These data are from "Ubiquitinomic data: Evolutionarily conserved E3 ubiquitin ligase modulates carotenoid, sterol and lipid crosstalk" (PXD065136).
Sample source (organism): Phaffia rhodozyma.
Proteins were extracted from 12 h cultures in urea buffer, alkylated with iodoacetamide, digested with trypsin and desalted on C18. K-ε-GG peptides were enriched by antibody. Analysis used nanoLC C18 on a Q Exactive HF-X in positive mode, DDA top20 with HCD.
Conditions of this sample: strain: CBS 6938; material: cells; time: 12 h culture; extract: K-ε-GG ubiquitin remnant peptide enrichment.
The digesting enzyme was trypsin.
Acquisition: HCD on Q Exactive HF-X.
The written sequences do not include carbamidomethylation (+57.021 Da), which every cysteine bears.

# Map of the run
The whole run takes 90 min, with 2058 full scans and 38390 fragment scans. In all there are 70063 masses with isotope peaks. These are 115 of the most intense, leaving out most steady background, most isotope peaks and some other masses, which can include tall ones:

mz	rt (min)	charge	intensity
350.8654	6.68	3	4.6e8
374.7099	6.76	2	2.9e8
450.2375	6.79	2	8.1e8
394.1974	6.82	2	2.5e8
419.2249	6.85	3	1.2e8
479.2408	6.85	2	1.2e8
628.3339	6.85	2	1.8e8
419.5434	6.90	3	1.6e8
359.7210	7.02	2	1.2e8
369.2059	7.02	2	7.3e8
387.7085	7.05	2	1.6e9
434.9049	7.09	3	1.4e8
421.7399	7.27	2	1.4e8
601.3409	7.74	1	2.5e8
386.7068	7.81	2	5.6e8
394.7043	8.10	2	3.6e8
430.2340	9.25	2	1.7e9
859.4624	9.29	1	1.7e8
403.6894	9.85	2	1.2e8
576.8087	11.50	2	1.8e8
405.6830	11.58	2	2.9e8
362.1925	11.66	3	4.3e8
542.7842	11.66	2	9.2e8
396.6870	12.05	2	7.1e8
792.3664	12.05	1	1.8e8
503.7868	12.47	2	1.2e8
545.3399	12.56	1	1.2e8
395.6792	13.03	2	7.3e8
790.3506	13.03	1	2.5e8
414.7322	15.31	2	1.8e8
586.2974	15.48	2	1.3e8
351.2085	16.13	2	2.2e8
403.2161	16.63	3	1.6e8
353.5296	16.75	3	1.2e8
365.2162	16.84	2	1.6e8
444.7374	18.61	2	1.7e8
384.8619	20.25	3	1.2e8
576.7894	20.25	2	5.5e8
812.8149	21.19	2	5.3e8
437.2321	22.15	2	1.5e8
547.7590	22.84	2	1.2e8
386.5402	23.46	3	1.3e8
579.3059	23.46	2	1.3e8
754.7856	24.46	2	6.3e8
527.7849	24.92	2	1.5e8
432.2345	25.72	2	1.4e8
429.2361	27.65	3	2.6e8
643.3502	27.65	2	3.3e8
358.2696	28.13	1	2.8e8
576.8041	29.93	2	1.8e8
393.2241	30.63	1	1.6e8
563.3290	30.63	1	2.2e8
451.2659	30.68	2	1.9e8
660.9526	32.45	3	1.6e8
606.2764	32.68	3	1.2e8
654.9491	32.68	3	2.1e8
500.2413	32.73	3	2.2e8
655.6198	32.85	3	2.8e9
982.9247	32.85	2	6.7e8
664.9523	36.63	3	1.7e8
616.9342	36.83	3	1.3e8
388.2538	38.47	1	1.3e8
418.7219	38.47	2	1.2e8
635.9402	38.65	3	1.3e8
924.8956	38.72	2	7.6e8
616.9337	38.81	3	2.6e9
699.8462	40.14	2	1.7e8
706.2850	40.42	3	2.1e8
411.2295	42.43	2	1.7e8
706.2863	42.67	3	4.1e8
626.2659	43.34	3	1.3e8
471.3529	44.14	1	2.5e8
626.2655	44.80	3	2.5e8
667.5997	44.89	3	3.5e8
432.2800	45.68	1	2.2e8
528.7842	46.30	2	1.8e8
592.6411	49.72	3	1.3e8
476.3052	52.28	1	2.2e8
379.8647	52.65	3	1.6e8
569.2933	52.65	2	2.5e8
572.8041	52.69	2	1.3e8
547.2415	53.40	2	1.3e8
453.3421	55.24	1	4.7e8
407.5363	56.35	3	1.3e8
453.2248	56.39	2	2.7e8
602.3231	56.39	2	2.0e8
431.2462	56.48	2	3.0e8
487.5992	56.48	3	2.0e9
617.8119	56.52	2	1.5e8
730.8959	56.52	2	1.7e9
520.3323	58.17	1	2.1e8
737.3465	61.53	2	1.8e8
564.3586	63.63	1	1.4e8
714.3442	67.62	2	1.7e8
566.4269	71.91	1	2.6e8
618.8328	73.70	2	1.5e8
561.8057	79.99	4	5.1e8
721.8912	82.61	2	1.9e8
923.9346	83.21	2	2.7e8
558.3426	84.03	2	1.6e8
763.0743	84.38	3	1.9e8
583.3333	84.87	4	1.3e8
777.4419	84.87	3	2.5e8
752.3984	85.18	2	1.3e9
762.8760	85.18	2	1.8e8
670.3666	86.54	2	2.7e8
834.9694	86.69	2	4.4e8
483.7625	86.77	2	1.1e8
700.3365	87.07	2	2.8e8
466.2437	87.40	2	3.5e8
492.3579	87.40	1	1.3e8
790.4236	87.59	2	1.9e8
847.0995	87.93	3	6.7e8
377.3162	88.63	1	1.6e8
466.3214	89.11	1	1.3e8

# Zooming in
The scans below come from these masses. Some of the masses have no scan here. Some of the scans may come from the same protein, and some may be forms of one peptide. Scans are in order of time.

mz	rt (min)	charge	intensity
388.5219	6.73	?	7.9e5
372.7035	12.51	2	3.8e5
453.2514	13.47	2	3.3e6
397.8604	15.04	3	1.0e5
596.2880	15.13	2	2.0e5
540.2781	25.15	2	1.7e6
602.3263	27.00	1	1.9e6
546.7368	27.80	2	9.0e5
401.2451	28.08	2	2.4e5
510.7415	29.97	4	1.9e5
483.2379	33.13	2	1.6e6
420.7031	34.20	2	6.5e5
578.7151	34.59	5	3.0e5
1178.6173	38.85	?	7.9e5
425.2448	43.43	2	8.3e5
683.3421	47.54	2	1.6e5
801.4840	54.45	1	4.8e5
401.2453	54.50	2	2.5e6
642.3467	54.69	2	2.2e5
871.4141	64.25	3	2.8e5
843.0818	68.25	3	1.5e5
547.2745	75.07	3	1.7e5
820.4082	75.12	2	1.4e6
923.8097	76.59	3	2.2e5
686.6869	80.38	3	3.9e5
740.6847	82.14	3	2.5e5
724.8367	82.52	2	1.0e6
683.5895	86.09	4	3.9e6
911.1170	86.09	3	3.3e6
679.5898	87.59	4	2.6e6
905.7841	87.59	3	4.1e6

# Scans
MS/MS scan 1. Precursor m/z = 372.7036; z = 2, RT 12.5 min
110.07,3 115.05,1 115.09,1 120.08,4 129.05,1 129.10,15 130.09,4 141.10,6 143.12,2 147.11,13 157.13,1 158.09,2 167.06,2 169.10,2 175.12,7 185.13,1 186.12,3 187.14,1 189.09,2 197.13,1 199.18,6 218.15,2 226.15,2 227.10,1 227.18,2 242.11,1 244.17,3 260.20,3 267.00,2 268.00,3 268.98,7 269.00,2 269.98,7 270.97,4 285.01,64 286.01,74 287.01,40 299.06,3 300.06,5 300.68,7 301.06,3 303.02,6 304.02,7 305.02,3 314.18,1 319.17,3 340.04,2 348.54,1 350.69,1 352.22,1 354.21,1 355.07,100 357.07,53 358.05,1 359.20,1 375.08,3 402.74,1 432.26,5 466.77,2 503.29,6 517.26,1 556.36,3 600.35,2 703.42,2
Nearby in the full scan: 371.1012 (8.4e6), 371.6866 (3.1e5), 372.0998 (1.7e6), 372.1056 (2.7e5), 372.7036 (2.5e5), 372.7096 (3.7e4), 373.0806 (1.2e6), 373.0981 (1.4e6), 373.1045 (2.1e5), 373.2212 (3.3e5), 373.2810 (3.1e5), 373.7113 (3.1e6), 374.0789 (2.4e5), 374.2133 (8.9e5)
Peptide call: SGPALSGR (confidence 0.90)
From: WH2 domain-containing protein (A0A0F7SR24, Phaffia rhodozyma)
Labelled peaks: {"y1-NH3": 158.09, "y1": 175.12, "b3": 242.11, "y6^2": 300.68, "y3": 319.17, "y4": 432.26, "y5": 503.29, "y6": 600.35}

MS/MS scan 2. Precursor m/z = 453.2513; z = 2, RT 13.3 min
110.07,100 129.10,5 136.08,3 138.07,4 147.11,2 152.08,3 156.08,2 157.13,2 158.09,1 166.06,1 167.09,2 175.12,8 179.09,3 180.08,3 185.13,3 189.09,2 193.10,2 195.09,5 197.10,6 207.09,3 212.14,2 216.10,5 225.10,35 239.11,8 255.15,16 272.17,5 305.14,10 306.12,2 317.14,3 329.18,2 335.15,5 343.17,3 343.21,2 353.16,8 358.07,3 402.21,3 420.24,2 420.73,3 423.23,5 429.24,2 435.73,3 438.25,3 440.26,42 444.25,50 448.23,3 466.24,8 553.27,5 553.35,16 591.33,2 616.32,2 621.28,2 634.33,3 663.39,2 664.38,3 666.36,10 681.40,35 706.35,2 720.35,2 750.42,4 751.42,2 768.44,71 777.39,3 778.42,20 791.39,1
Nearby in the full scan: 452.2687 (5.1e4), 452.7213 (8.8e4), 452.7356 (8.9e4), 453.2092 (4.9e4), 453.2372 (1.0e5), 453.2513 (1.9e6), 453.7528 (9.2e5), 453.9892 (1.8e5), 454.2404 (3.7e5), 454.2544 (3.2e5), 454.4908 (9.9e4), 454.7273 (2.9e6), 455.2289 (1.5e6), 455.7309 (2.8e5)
Peptide call: HSQLPAPR (confidence 0.99)
From: Ubiquitin-activating enzyme E1 1 (A0A0F7SY68, Phaffia rhodozyma)
Labelled peaks: {"imm. H": 110.07, "y1-NH3": 158.09, "y1": 175.12, "a2": 197.10, "b2-H2O": 207.09, "internal SQ": 216.10, "b2": 225.10, "y2-NH3": 255.15, "y2": 272.17, "internal SQL": 329.18, "b3-H2O": 335.15, "y3": 343.21, "b3": 353.16, "y4-NH3": 423.23, "a4": 438.25, "y4": 440.26, "parent-H2O^2": 444.25, "b4-H2O": 448.23, "b4": 466.24, "y5": 553.35, "b6-H2O": 616.32, "b6": 634.33, "y6-NH3": 664.38, "y6": 681.40, "y7-H2O": 750.42, "y7": 768.44}

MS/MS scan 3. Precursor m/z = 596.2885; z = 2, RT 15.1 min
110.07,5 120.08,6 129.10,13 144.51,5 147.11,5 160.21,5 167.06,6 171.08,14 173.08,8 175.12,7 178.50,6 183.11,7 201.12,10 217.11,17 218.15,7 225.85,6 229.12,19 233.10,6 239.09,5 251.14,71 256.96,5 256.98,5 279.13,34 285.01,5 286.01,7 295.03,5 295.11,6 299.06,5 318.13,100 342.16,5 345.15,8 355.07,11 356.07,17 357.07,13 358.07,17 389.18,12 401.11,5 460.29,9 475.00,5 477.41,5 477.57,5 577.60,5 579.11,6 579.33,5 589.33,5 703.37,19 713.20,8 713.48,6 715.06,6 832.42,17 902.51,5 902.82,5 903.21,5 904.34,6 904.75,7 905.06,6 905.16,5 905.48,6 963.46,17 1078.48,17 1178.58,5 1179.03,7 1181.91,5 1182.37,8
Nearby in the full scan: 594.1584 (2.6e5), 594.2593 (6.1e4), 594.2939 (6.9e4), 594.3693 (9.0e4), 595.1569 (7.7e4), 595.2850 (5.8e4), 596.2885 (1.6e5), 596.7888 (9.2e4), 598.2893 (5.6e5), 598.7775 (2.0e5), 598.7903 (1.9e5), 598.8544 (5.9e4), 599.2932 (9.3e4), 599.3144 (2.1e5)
Peptide call: IDMENEK(gg)AK (confidence 0.99)
From: Vacuolar-sorting protein SNF7 (A0A0F7SE82, Phaffia rhodozyma)
Labelled peaks: {"y1-H2O": 129.10, "y1": 147.11, "a2": 201.12, "y2": 218.15, "b2": 229.12, "y3": 460.29, "y4": 589.33, "y5": 703.37, "y6": 832.42, "y7": 963.46, "y8": 1078.48}

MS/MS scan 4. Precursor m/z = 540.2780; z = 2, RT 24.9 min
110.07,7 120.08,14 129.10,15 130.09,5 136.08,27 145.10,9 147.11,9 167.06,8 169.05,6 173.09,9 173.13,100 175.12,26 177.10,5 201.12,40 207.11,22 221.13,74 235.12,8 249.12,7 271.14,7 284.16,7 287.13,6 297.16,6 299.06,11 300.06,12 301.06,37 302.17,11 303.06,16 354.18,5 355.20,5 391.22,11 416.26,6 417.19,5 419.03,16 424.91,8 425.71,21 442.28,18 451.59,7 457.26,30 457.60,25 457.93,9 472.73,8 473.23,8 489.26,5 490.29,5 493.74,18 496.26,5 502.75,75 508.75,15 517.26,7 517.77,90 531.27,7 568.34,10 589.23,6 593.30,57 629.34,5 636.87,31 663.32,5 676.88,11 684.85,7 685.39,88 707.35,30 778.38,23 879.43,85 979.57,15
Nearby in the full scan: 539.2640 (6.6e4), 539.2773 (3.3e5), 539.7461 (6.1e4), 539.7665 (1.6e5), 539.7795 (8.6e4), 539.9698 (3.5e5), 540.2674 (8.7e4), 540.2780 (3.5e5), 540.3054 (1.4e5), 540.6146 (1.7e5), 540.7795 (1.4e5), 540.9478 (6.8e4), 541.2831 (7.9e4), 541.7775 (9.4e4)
Peptide call: TVTANPYASR (confidence 0.99)
From: Protein transport protein sec16 (A0A0F7SEA6, Phaffia rhodozyma)
Labelled peaks: {"imm. Y": 136.08, "a2": 173.13, "y1": 175.12, "b2": 201.12, "b3-H2O": 284.16, "internal TAN": 287.13, "y5^2": 297.16, "b3": 302.17, "y6^2": 354.18, "b4-H2O": 355.20, "y4": 496.26, "parent-H2O^2": 531.27, "y5": 593.30, "y6": 707.35, "y7": 778.38, "y8": 879.43}

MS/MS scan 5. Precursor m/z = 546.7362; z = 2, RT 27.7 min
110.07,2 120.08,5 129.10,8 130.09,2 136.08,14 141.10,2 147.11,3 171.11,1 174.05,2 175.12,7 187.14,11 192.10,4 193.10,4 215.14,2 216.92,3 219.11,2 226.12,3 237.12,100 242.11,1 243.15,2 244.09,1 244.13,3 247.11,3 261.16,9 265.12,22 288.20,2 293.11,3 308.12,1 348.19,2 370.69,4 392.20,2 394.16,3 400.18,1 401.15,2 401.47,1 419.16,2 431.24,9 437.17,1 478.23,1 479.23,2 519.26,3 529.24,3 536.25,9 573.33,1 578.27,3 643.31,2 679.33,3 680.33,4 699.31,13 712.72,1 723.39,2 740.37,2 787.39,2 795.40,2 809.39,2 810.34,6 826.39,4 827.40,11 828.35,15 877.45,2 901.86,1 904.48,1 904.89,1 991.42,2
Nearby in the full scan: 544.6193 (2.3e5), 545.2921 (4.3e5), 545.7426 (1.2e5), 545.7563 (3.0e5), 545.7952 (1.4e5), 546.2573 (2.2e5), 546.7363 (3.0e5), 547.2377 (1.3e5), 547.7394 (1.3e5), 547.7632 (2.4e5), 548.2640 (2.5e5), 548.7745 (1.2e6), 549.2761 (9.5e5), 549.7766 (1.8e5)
Peptide call: TYEYGSMNK (confidence 0.99)
From: WH2 domain-containing protein (A0A0F7SR24, Phaffia rhodozyma)
Labelled peaks: {"y1-H2O": 129.10, "y1-NH3": 130.09, "imm. Y": 136.08, "y1": 147.11, "a2": 237.12, "y2-H2O": 243.15, "y2-NH3": 244.13, "b2-H2O": 247.11, "y2": 261.16, "b2": 265.12, "internal YE": 293.11, "internal YGS": 308.12, "y3": 392.20, "b3": 394.16, "internal EYGS": 437.17, "y4": 479.23, "y5": 536.25, "y6": 699.31, "y7-H2O": 810.34, "y7": 828.35, "y8": 991.42}

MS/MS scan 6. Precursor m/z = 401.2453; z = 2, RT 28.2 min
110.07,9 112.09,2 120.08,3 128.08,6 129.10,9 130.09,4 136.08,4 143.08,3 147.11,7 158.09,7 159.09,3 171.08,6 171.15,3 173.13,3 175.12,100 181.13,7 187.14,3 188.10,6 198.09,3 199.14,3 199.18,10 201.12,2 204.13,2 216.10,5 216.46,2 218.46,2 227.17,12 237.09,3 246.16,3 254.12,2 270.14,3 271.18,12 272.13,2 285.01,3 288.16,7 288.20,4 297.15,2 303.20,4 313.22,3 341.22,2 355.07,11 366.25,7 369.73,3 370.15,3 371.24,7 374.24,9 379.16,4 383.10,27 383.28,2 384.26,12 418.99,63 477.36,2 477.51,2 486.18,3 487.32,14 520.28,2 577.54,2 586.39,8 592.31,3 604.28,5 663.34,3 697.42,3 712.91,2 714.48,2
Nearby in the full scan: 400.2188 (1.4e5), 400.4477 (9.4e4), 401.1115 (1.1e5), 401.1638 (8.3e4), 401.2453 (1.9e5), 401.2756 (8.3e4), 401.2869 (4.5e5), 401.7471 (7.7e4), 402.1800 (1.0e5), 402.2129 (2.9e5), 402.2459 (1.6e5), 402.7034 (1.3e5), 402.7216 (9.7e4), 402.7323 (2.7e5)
Peptide call: NTVLAGVK (confidence 0.90)
From: Ubiquitin-activating enzyme E1 1 (A0A0F7SY68, Phaffia rhodozyma)
Labelled peaks: {"y1-H2O": 129.10, "y1-NH3": 130.09, "y1": 147.11, "a2": 188.10, "b2-H2O": 198.09, "b2": 216.10, "b3-H2O": 297.15, "y3": 303.20, "y4": 374.24, "y5": 487.32, "y6": 586.39}

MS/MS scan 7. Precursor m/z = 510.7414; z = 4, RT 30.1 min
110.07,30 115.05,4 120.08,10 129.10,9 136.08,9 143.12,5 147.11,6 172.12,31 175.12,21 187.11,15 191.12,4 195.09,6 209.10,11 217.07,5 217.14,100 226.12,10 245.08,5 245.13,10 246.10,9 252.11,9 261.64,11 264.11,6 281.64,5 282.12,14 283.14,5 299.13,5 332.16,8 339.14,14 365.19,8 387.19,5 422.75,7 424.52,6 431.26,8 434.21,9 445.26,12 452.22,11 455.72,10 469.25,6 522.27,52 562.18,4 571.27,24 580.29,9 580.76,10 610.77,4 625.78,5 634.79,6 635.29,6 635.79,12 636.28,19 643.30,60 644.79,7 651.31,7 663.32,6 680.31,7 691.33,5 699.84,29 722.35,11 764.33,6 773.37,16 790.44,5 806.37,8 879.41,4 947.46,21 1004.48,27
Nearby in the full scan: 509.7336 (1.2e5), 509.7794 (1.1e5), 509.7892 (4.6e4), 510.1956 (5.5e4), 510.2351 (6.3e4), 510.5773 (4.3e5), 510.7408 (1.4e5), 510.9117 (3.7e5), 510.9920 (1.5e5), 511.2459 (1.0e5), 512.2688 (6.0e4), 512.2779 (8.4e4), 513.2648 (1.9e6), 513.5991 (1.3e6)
Peptide call: HNLSQTAQSYHHANFER (confidence 0.99)
From: Molecular chaperone (DnaJ superfamily) (A0A0F7SIG1, Phaffia rhodozyma)
Labelled peaks: {"imm. H": 110.07, "imm. F": 120.08, "imm. Y": 136.08, "y1": 175.12, "y3^2": 226.12, "b2": 252.11, "b5-H2O^2": 281.64, "y4^2": 283.14, "b6-H2O^2": 332.16, "b3": 365.19, "y6^2": 387.19, "b4-H2O": 434.21, "b4": 452.22, "y7^2": 455.72, "b5": 580.29, "y9^2": 580.76, "b11-NH3^2": 625.78, "y10-H2O^2": 635.79, "y10-NH3^2": 636.28, "y10^2": 644.79, "b6-H2O": 663.32, "y11^2": 680.31, "y6": 773.37}
Likely co-fragmented peptide: MIGSHGPQAEPYSR, 3+, precursor 510.58. Ions: b2 245.13, y4 522.27, y5 651.31, y6 722.35, b9 879.41, y8 947.46, y9 1004.48

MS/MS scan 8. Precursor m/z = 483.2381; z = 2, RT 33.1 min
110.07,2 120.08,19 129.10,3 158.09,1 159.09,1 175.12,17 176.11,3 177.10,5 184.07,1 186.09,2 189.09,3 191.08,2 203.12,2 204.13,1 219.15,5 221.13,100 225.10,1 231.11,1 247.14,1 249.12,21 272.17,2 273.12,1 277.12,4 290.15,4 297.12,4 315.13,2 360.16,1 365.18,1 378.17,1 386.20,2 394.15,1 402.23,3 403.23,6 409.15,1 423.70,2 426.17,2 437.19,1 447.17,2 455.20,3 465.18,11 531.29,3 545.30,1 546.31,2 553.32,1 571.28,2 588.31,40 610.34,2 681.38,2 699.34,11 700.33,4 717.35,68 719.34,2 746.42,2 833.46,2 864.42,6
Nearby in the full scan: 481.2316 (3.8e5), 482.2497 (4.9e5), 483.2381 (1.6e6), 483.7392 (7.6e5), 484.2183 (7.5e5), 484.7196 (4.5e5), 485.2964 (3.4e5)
Peptide call: TFEGQLDR (confidence 0.99)
From: Vacuolar-sorting protein SNF7 (A0A0F7SE82, Phaffia rhodozyma)
Labelled peaks: {"imm. F": 120.08, "y1-NH3": 158.09, "y1": 175.12, "internal GQ": 186.09, "a2": 221.13, "b2-H2O": 231.11, "b2": 249.12, "y2-NH3": 273.12, "internal FE": 277.12, "y2": 290.15, "internal EGQ-H2O": 297.12, "internal EGQ": 315.13, "b3-H2O": 360.16, "b3": 378.17, "y3-NH3": 386.20, "y3": 403.23, "y4": 531.29, "y5-NH3": 571.28, "y5": 588.31, "y6-H2O": 699.34, "y6": 717.35, "y7": 864.42}

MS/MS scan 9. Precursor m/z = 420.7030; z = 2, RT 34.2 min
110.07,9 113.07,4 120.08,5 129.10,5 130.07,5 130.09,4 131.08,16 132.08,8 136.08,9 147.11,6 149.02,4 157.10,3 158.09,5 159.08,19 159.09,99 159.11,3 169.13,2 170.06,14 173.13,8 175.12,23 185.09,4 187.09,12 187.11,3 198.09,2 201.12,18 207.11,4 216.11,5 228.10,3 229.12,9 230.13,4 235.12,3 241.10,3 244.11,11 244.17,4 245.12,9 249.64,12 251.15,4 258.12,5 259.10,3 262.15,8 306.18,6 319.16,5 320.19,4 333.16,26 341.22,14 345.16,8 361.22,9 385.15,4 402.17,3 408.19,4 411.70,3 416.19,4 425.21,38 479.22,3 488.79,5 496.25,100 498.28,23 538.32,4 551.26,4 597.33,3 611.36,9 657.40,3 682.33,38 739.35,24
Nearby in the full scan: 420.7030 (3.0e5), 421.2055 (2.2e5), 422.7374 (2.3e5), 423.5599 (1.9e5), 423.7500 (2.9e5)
Peptide call: TGWAYSR (confidence 0.99)
From: Molecular chaperone (DnaJ superfamily) (A0A0F7SIG1, Phaffia rhodozyma)
Labelled peaks: {"a2": 131.08, "imm. Y": 136.08, "y1-NH3": 158.09, "b2": 159.08, "imm. W": 159.09, "y1": 175.12, "internal GW-CO": 216.11, "internal WA-CO": 230.13, "internal GW": 244.11, "y2-NH3": 245.12, "internal WA": 258.12, "y2": 262.15, "y5-NH3^2": 333.16, "b3": 345.16, "y3-NH3": 408.19, "parent-H2O^2": 411.70, "b4": 416.19, "y3": 425.21, "y4-NH3": 479.22, "y4": 496.25, "y5": 682.33, "y6": 739.35}

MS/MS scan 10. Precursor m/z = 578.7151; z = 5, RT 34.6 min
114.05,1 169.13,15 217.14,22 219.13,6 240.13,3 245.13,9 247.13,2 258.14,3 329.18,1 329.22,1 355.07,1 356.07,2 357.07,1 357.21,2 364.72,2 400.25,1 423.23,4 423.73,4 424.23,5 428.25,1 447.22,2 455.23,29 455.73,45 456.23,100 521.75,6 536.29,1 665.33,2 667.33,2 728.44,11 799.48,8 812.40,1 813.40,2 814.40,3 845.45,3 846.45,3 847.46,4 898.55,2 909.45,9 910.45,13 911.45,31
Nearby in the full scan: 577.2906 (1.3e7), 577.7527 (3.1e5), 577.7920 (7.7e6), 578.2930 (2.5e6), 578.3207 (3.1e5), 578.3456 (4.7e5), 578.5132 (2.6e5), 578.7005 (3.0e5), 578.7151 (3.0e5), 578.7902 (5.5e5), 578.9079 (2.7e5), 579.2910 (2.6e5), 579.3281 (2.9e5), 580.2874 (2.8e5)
Peptide call: no confident match

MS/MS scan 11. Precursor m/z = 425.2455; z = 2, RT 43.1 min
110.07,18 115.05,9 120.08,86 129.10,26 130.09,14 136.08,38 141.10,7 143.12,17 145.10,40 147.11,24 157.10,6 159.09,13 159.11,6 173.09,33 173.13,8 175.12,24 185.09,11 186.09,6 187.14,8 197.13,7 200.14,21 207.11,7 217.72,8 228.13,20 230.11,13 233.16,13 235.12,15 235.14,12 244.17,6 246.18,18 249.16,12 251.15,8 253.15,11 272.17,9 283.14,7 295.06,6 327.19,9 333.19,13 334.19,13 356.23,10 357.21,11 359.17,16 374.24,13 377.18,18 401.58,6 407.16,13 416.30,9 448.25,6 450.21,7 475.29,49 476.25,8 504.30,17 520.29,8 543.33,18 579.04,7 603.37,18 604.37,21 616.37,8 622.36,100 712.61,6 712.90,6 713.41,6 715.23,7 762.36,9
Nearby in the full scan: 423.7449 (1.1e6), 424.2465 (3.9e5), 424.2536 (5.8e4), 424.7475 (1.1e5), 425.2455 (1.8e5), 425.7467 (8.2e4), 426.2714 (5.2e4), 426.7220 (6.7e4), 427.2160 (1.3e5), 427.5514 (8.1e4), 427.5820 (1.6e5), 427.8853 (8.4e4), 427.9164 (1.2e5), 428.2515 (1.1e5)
Peptide call: GGIFTQVK (confidence 0.95)
From: Ubiquitin-activating enzyme E1 1 (A0A0F7SY68, Phaffia rhodozyma)
Labelled peaks: {"b2": 115.05, "imm. F": 120.08, "y1-H2O": 129.10, "y1-NH3": 130.09, "y1": 147.11, "a3": 200.14, "b3": 228.13, "y2": 246.18, "y3-H2O": 356.23, "y3-NH3": 357.21, "internal FTQ-H2O": 359.17, "y3": 374.24, "internal FTQ": 377.18, "a5": 448.25, "y4": 475.29, "b5": 476.25, "y5": 622.36}

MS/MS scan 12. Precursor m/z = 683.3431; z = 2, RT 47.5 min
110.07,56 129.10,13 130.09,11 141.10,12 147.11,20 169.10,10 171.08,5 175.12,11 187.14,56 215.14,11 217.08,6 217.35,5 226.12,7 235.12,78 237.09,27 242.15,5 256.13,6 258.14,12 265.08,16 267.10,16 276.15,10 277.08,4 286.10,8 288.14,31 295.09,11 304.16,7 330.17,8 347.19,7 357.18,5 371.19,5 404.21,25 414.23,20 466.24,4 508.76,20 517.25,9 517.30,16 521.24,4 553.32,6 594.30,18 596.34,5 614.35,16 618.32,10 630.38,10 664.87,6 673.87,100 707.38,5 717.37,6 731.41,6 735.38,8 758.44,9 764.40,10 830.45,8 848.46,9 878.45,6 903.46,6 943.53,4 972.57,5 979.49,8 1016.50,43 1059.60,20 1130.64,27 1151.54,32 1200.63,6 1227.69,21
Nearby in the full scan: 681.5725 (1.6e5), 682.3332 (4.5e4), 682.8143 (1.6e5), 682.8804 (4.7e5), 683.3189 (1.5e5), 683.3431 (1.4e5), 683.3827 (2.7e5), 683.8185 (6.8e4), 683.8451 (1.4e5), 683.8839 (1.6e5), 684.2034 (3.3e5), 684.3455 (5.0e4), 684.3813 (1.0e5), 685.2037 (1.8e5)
Peptide call: TIGDTNGLGAYQR (confidence 0.95)
From: Ubiquitin-activating enzyme E1 1 (A0A0F7SY68, Phaffia rhodozyma)
Labelled peaks: {"y1": 175.12, "a2": 187.14, "b2": 215.14, "y3": 466.24, "y5": 594.30, "y6": 707.38, "y7": 764.40, "y8": 878.45, "y9": 979.49, "y11": 1151.54}

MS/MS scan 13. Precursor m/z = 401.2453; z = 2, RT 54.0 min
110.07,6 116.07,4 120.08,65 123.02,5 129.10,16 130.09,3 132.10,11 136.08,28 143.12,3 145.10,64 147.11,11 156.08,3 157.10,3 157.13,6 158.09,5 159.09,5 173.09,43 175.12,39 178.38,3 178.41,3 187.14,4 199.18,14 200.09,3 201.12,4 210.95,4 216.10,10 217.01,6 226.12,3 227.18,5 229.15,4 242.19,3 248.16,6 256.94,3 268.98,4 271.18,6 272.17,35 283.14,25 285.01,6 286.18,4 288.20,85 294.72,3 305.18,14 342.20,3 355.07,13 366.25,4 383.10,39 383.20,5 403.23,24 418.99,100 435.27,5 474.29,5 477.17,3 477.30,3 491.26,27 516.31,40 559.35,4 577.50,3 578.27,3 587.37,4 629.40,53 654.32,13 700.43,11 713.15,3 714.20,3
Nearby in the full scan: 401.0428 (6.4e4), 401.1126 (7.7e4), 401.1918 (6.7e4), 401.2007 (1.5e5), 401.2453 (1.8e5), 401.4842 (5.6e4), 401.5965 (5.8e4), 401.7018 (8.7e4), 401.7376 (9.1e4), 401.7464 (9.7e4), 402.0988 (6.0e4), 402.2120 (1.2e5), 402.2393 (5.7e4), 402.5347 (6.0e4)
Peptide call: TAIIDLR (confidence 0.99)
From: Vacuolar-sorting protein SNF7 (A0A0F7SE82, Phaffia rhodozyma)
Labelled peaks: {"a2": 145.10, "y1-NH3": 158.09, "b2": 173.09, "y1": 175.12, "y2-NH3": 271.18, "b3": 286.18, "y2": 288.20, "internal IID": 342.20, "y3": 403.23, "y4": 516.31, "y5": 629.40, "y6": 700.43}

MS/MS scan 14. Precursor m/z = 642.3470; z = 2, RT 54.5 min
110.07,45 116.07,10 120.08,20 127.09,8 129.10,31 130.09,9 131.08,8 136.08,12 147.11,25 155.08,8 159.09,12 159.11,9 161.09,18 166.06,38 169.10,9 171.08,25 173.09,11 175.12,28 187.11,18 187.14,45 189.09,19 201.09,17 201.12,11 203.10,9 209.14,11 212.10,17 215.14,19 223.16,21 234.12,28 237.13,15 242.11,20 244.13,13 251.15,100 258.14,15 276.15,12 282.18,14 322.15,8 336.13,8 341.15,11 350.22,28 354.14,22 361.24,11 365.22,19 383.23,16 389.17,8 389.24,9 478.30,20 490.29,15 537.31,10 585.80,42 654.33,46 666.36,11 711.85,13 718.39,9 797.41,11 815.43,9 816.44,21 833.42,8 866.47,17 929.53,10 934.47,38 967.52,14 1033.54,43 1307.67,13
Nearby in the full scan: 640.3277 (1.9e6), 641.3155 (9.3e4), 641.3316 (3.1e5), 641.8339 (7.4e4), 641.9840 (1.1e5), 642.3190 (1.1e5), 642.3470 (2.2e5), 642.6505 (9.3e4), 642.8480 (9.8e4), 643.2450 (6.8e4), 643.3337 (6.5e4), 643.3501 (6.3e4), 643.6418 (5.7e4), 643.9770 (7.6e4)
Peptide call: IHVTDLDTIEK (confidence 0.99)
From: Ubiquitin-activating enzyme E1 1 (A0A0F7SY68, Phaffia rhodozyma)
Labelled peaks: {"imm. H": 110.07, "y1-H2O": 129.10, "y1-NH3": 130.09, "y1": 147.11, "a2": 223.16, "b2": 251.15, "y2-H2O": 258.14, "y2": 276.15, "b3": 350.22, "y3": 389.24, "y4": 490.29, "y10^2": 585.80, "y6": 718.39, "y7": 833.42, "y8": 934.47, "y9": 1033.54}

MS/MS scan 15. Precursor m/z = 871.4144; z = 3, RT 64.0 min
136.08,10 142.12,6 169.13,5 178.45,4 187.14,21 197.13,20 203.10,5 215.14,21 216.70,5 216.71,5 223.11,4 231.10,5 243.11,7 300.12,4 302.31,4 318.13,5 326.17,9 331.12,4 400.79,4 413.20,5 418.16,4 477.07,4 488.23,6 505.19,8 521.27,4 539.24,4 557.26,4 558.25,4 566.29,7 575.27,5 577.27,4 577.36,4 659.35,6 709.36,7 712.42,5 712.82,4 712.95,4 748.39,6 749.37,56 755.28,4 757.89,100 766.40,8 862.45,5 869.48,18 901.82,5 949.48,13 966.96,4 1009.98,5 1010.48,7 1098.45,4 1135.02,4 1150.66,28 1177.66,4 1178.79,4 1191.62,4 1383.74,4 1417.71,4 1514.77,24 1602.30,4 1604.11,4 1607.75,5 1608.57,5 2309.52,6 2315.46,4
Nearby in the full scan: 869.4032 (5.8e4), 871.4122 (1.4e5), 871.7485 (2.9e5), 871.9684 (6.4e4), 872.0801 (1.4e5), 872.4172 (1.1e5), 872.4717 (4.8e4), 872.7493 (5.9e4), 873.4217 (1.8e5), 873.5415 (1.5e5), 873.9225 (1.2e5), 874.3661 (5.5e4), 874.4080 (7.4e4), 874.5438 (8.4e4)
Peptide call: LTESYSSSQDPPEK(gg)SIPMCTLK (confidence 0.90)
From: Ubiquitin-activating enzyme E1 1 (A0A0F7SY68, Phaffia rhodozyma)
Labelled peaks: {"imm. Y": 136.08, "a2": 187.14, "b2-H2O": 197.13, "internal TE-CO": 203.10, "b2": 215.14, "internal TE": 231.10, "internal TES-H2O": 300.12, "internal TES": 318.13, "b3-H2O": 326.17, "internal SQD": 331.12, "b4-H2O": 413.20, "internal SSQD": 418.16, "y4": 521.27, "y11^2": 709.36, "y6": 749.37, "y12^2": 757.89, "internal PPEK(gg)SI": 766.40, "y7": 862.45, "y8": 949.48, "y17^2": 1009.98, "y17^2 isotope": 1010.48, "b10": 1098.45, "y19^2": 1135.02, "y9": 1191.62, "y11": 1417.71, "y12": 1514.77}

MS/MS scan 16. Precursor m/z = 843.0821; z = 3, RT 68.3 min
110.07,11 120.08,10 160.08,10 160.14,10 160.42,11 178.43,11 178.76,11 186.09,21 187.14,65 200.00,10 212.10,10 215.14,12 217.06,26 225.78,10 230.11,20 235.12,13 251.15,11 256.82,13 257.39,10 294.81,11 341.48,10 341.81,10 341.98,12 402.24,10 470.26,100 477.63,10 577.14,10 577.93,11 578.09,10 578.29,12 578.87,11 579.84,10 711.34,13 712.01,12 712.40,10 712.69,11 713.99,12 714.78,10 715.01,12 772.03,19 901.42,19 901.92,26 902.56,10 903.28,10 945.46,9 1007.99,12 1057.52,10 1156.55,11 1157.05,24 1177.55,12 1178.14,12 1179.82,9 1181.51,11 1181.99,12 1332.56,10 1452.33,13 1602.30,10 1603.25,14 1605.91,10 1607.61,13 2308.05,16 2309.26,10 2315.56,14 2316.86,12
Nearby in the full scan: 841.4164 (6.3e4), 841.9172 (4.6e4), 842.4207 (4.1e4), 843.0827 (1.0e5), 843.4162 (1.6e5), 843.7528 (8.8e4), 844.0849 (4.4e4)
Peptide call: ANTQVVIPHLTESYSSSQDPPEK (confidence 0.50)
From: Ubiquitin-activating enzyme E1 1 (A0A0F7SY68, Phaffia rhodozyma), if the peptide is right
Labelled peaks: {"imm. H": 110.07, "b2": 186.09, "y4": 470.26, "y16^2": 901.42, "y16^2 isotope": 901.92}

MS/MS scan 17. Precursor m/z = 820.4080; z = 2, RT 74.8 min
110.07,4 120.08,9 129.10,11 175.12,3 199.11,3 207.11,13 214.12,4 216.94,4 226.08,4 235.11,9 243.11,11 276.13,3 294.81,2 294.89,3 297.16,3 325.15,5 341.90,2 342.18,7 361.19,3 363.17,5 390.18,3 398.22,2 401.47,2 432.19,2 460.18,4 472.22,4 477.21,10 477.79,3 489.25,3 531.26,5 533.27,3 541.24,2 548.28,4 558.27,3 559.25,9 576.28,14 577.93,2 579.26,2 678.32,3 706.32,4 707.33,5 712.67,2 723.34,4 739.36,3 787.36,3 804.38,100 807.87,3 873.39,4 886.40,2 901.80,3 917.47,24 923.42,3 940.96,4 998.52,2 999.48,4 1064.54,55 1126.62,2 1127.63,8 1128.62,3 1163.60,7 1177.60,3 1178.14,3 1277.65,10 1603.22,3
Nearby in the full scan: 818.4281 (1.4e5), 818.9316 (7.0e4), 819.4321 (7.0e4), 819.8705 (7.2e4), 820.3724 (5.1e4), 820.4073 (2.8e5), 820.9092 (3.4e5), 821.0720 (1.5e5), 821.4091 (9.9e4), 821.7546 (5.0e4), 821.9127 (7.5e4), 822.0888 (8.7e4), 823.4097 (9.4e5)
Peptide call: SFQNVFIPSSSSSPR (confidence 0.99)
From: (2E,6E)-farnesyl diphosphate synthase (A0A0F7SPU6, Phaffia rhodozyma)
Labelled peaks: {"imm. F": 120.08, "y1": 175.12, "a2": 207.11, "internal NV": 214.12, "b2": 235.11, "internal QN": 243.11, "internal FQ": 276.13, "y3-NH3": 342.18, "internal NVF": 361.19, "b3": 363.17, "internal FQN": 390.18, "b4-NH3": 460.18, "b4": 477.21, "internal FQNV": 489.25, "y5": 533.27, "a5": 548.28, "b5-H2O": 558.27, "b5-NH3": 559.25, "b5": 576.28, "b6-NH3": 706.32, "y7": 707.33, "b6": 723.34, "y8-NH3": 787.36, "y8": 804.38, "y9": 917.47, "y10": 1064.54, "y11": 1163.60, "y12": 1277.65}

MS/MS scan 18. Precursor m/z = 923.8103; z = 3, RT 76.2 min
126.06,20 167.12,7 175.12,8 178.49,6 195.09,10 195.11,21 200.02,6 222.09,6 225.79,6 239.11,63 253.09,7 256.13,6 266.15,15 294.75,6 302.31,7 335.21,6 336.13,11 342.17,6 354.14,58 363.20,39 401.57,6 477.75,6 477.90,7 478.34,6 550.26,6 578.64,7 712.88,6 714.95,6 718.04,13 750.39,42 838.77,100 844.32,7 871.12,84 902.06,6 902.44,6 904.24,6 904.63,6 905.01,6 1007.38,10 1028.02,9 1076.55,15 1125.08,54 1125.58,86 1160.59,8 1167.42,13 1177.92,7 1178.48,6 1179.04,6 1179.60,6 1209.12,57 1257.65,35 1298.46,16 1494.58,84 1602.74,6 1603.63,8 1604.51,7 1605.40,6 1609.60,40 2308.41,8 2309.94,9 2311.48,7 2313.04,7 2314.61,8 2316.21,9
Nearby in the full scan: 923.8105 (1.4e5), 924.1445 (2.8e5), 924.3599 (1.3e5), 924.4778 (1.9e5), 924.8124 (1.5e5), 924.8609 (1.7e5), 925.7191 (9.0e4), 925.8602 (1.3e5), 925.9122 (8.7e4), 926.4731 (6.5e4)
Peptide call: SAPPPAPPPFARPPPPPPAASSYSPYR (confidence 0.90)
From: Protein transport protein sec16 (A0A0F7SEA6, Phaffia rhodozyma)
Labelled peaks: {"y1": 175.12, "b3": 256.13, "y24^3": 838.77, "y25^3": 871.12, "y19^2": 1028.02, "y20^2": 1076.55, "y21^2": 1125.08, "y21^2 isotope": 1125.58, "y22^2": 1160.59, "y23^2": 1209.12, "y24^2": 1257.65}

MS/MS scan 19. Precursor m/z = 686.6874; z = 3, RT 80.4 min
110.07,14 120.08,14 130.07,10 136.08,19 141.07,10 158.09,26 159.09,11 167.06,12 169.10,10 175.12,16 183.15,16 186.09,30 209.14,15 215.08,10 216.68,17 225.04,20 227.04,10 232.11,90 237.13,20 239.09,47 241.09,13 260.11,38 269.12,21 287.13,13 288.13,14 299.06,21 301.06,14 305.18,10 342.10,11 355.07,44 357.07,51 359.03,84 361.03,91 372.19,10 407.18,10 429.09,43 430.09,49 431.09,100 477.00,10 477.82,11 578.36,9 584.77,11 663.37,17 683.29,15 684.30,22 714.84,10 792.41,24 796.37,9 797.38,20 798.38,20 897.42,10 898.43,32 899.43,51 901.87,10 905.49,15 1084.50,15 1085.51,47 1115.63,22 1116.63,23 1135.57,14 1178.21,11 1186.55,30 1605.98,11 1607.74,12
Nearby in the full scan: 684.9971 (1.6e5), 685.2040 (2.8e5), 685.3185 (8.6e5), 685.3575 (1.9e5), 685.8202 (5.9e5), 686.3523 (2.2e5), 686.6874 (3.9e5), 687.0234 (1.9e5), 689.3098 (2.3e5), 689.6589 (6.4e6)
Peptide call: CVFYEK(gg)PLLESGTLGTK via the M+2 peak (confidence 0.85)
From: Ubiquitin-activating enzyme E1 1 (A0A0F7SY68, Phaffia rhodozyma)
Labelled peaks: {"imm. F": 120.08, "imm. Y": 136.08, "a2": 232.11, "b2": 260.11, "y3": 305.18, "b3": 407.18, "y7": 663.37, "y8": 792.41, "y9": 905.49, "y11": 1115.63, "y11 isotope": 1116.63}

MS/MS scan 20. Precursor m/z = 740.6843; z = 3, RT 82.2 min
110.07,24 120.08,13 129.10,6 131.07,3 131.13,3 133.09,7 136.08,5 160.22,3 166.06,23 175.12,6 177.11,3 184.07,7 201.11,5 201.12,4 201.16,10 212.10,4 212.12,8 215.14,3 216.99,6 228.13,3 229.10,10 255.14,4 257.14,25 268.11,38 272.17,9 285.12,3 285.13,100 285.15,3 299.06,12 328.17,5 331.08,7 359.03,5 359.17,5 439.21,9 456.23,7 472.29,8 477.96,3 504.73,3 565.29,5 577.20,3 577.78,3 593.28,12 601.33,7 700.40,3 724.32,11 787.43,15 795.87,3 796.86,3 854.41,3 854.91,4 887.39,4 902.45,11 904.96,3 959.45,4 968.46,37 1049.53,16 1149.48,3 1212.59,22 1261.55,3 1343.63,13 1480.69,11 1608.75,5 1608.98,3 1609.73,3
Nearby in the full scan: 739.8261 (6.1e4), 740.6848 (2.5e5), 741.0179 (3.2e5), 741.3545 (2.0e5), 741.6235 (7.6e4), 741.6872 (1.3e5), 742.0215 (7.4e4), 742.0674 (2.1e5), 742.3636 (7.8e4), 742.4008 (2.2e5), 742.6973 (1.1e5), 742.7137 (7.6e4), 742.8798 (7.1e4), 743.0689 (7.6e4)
Peptide call: FHPMVQHMYFDSVESLPR (confidence 0.99)
From: Ubiquitin-activating enzyme E1 1 (A0A0F7SY68, Phaffia rhodozyma)
Labelled peaks: {"imm. H": 110.07, "imm. F": 120.08, "imm. Y": 136.08, "y1": 175.12, "internal PM-CO": 201.11, "internal SL": 201.12, "y4-NH3^2": 228.13, "internal PM": 229.10, "y2-NH3": 255.14, "a2": 257.14, "y2": 272.17, "b2": 285.13, "internal PMV": 328.17, "b7^2": 439.21, "internal PMVQ": 456.23, "y4": 472.29, "b8^2": 504.73, "internal PMVQH": 593.28, "y5": 601.33, "y6": 700.40, "internal PMVQHM": 724.32, "y7": 787.43, "y13-H2O^2": 795.87, "y14^2": 854.41, "y14^2 isotope": 854.91, "y8": 902.45, "y16-H2O^2": 959.45, "y16^2": 968.46, "y9": 1049.53, "y10": 1212.59, "y11": 1343.63, "y12": 1480.69, "y13": 1608.75}

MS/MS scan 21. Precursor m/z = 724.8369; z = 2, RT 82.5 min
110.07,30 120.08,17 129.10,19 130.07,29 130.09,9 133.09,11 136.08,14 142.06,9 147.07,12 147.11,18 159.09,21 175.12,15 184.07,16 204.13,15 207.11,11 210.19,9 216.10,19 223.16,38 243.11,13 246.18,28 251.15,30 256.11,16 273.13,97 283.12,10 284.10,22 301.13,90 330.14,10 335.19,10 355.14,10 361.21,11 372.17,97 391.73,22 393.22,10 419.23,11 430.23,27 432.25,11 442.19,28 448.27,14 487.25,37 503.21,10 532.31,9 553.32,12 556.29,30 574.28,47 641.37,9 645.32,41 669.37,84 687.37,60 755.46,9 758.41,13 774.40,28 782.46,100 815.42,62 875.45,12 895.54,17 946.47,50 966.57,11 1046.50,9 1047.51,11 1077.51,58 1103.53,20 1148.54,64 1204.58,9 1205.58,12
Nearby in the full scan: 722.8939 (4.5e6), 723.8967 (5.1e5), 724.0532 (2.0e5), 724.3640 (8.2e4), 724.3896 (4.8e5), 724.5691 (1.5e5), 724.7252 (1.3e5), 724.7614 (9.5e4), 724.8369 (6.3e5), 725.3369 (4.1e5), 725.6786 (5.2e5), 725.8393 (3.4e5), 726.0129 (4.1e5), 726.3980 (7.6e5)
Peptide call: NWAMMGLASGPEGK (confidence 0.99)
From: Ubiquitin-activating enzyme E1 1 (A0A0F7SY68, Phaffia rhodozyma)
Labelled peaks: {"y1-H2O": 129.10, "y1-NH3": 130.09, "y1": 147.11, "imm. W": 159.09, "y2": 204.13, "internal ASG": 216.10, "a2": 273.13, "b2-H2O": 283.12, "b2-NH3": 284.10, "b2": 301.13, "b3-NH3": 355.14, "b3": 372.17, "y4": 430.23, "y5": 487.25, "b4": 503.21, "y6": 574.28, "y7": 645.32, "y8": 758.41, "y9": 815.42, "y10": 946.47, "y11": 1077.51, "y12": 1148.54}
Likely co-fragmented peptide: HIAAYLLLATGGNTSPSAADVK, 3+, precursor 724.05. Ions: y2 246.18, b2 251.15, y3 361.21, b4 393.22, y4 432.25, b5 556.29, b6 669.37, y7 687.37, y8 774.40, b7 782.46, y9 875.45, b8 895.54, b9 966.57, y12 1103.53, y13 1204.58

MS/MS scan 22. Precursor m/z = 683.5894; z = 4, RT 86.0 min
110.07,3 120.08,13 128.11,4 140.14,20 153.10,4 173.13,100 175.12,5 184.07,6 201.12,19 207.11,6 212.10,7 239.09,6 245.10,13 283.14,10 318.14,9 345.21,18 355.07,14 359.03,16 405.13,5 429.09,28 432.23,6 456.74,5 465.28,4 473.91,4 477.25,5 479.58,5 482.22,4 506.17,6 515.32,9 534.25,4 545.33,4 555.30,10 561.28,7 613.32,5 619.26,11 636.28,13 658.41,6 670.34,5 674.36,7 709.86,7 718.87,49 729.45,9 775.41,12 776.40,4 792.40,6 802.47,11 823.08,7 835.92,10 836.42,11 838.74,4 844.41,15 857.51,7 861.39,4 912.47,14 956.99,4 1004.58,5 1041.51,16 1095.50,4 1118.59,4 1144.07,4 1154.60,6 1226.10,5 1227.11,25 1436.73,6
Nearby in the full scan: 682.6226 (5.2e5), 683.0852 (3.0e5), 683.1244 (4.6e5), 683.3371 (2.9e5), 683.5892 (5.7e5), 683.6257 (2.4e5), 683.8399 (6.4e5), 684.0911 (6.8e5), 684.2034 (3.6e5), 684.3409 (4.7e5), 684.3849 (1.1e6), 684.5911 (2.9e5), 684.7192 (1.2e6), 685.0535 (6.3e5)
Peptide call: SIPM(ox)CTLK(gg)SFPNAIEHTIEWAR (confidence 0.99)
From: Ubiquitin-activating enzyme E1 1 (A0A0F7SY68, Phaffia rhodozyma)
Labelled peaks: {"imm. H": 110.07, "imm. F": 120.08, "a2": 173.13, "y1": 175.12, "b2": 201.12, "internal PN": 212.10, "internal PM(ox)": 245.10, "internal PNA": 283.14, "internal PM(ox)C": 405.13, "y3": 432.23, "y7^2": 456.74, "internal K(gg)SF": 477.25, "y12^3": 479.58, "internal PM(ox)CT": 506.17, "y4": 561.28, "y10^2": 613.32, "internal PM(ox)CTL": 619.26, "y11^2": 670.34, "y5": 674.36, "y12-H2O^2": 709.86, "y12^2": 718.87, "y6": 775.41, "y13^2": 792.40, "y14^2": 835.92, "y14^2 isotope": 836.42, "y20^3": 844.41, "internal PM(ox)CTLK(gg)": 861.39, "y7": 912.47, "y15^2": 956.99, "y8": 1041.51, "y18^2": 1144.07, "y9": 1154.60, "y12": 1436.73}

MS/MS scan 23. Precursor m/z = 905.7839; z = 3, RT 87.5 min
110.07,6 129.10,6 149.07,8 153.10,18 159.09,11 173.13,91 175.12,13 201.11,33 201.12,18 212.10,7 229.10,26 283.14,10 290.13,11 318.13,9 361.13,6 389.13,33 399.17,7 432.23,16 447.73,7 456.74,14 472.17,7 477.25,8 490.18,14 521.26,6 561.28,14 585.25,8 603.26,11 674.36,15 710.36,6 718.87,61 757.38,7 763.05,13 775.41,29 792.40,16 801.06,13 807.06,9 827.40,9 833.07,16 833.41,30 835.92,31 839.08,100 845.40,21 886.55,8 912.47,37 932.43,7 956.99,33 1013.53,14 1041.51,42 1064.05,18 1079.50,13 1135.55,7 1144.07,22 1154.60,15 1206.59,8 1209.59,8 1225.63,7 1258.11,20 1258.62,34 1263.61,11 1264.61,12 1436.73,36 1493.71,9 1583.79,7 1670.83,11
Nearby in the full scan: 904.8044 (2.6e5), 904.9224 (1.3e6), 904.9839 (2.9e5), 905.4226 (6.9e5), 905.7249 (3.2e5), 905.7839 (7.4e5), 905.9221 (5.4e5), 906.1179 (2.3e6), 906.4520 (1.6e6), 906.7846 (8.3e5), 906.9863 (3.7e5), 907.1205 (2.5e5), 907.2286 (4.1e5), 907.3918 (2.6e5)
Compared with scan 22, the neutral mass is about 16.00 Da lighter. Shared peaks include that scan's y8, y9, y12, y12^2, y13^2, y14^2, y15^2 and y18^2. Shifted by that mass, divided by the ion's charge: that scan's y20^3 to 839.08.
Peptide call: SIPMCTLK(gg)SFPNAIEHTIEWAR (confidence 0.99)
From: Ubiquitin-activating enzyme E1 1 (A0A0F7SY68, Phaffia rhodozyma)
Labelled peaks: {"imm. H": 110.07, "imm. W": 159.09, "a2": 173.13, "y1": 175.12, "internal PM-CO": 201.11, "b2": 201.12, "internal PN": 212.10, "internal PM": 229.10, "internal PNA": 283.14, "internal PMC": 389.13, "y3": 432.23, "y7-H2O^2": 447.73, "y7^2": 456.74, "internal K(gg)SF": 477.25, "internal PMCT": 490.18, "y8^2": 521.26, "y4": 561.28, "internal PMCTL": 603.26, "y5": 674.36, "y12-NH3^2": 710.36, "y12^2": 718.87, "y6": 775.41, "y13^2": 792.40, "y14-NH3^2": 827.40, "y14^2": 835.92, "y20^3": 839.08, "internal PMCTLK(gg)": 845.40, "y7": 912.47, "y15^2": 956.99, "y16^2": 1013.53, "y8": 1041.51, "y17^2": 1064.05, "y18-NH3^2": 1135.55, "y18^2": 1144.07, "y9": 1154.60, "y19^2": 1209.59, "y10": 1225.63, "y20^2": 1258.11, "y20^2 isotope": 1258.62, "y12": 1436.73, "y13": 1583.79, "y14": 1670.83}

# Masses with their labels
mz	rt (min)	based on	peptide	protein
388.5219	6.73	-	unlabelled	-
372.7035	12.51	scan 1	SGPALSGR	WH2 domain-containing protein (A0A0F7SR24)
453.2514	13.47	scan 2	HSQLPAPR	Ubiquitin-activating enzyme E1 1 (A0A0F7SY68)
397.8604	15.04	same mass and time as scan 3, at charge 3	IDMENEK(gg)AK	Vacuolar-sorting protein SNF7 (A0A0F7SE82)
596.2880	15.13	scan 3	IDMENEK(gg)AK	Vacuolar-sorting protein SNF7 (A0A0F7SE82)
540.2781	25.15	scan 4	TVTANPYASR	Protein transport protein sec16 (A0A0F7SEA6)
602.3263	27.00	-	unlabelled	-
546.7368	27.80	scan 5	TYEYGSMNK	WH2 domain-containing protein (A0A0F7SR24)
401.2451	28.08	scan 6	NTVLAGVK	Ubiquitin-activating enzyme E1 1 (A0A0F7SY68)
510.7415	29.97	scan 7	HNLSQTAQSYHHANFER	Molecular chaperone (DnaJ superfamily) (A0A0F7SIG1)
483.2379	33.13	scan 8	TFEGQLDR	Vacuolar-sorting protein SNF7 (A0A0F7SE82)
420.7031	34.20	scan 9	TGWAYSR	Molecular chaperone (DnaJ superfamily) (A0A0F7SIG1)
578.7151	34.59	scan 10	unlabelled	-
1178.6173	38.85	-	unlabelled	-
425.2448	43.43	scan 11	GGIFTQVK	Ubiquitin-activating enzyme E1 1 (A0A0F7SY68)
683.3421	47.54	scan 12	TIGDTNGLGAYQR	Ubiquitin-activating enzyme E1 1 (A0A0F7SY68)
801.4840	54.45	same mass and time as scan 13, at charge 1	TAIIDLR	Vacuolar-sorting protein SNF7 (A0A0F7SE82)
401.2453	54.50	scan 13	TAIIDLR	Vacuolar-sorting protein SNF7 (A0A0F7SE82)
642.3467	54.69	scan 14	IHVTDLDTIEK	Ubiquitin-activating enzyme E1 1 (A0A0F7SY68)
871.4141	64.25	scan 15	LTESYSSSQDPPEK(gg)SIPMCTLK	Ubiquitin-activating enzyme E1 1 (A0A0F7SY68)
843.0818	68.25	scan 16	ANTQVVIPHLTESYSSSQDPPEK (only a guess)	Ubiquitin-activating enzyme E1 1 (A0A0F7SY68), if the peptide is right
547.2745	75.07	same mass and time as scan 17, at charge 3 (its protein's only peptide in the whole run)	SFQNVFIPSSSSSPR	(2E,6E)-farnesyl diphosphate synthase (A0A0F7SPU6) (rests on one peptide)
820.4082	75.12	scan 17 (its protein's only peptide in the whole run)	SFQNVFIPSSSSSPR	(2E,6E)-farnesyl diphosphate synthase (A0A0F7SPU6) (rests on one peptide)
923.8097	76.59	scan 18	SAPPPAPPPFARPPPPPPAASSYSPYR	Protein transport protein sec16 (A0A0F7SEA6)
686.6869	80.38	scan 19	CVFYEK(gg)PLLESGTLGTK via the M+2 peak	Ubiquitin-activating enzyme E1 1 (A0A0F7SY68)
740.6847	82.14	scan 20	FHPMVQHMYFDSVESLPR	Ubiquitin-activating enzyme E1 1 (A0A0F7SY68)
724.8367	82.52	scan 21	NWAMMGLASGPEGK	Ubiquitin-activating enzyme E1 1 (A0A0F7SY68)
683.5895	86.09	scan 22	SIPM(ox)CTLK(gg)SFPNAIEHTIEWAR	Ubiquitin-activating enzyme E1 1 (A0A0F7SY68)
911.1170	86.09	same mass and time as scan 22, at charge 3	SIPM(ox)CTLK(gg)SFPNAIEHTIEWAR	Ubiquitin-activating enzyme E1 1 (A0A0F7SY68)
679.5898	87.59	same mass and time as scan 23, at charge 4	SIPMCTLK(gg)SFPNAIEHTIEWAR	Ubiquitin-activating enzyme E1 1 (A0A0F7SY68)
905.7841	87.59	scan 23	SIPMCTLK(gg)SFPNAIEHTIEWAR	Ubiquitin-activating enzyme E1 1 (A0A0F7SY68)

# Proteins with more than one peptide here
- Scans 1 and 5: 2 peptides of WH2 domain-containing protein (A0A0F7SR24, Phaffia rhodozyma). These scans cover residues 22-29 and 746-754 of its 767 residues.
- Scans 2, 6, 11, 12, 14, 15, 19, 20, 21, 22 and 23: 10 peptides of Ubiquitin-activating enzyme E1 1 (A0A0F7SY68, Phaffia rhodozyma). These scans cover residues 48-55, 239-259, 306-313, 378-395, 445-469, 580-596 and 606-641 of its 1047 residues. Scan 16 may belong here too.
- Scans 3, 8 and 13: 3 peptides of Vacuolar-sorting protein SNF7 (A0A0F7SE82, Phaffia rhodozyma). These scans cover residues 23-29, 46-54 and 73-80 of its 222 residues.
- Scans 4 and 18: 2 peptides of Protein transport protein sec16 (A0A0F7SEA6, Phaffia rhodozyma). These scans cover residues 270-279 and 416-442 of its 1421 residues.
- Scans 7 and 9: 2 peptides of Molecular chaperone (DnaJ superfamily) (A0A0F7SIG1, Phaffia rhodozyma). These scans cover residues 117-123 and 141-157 of its 323 residues.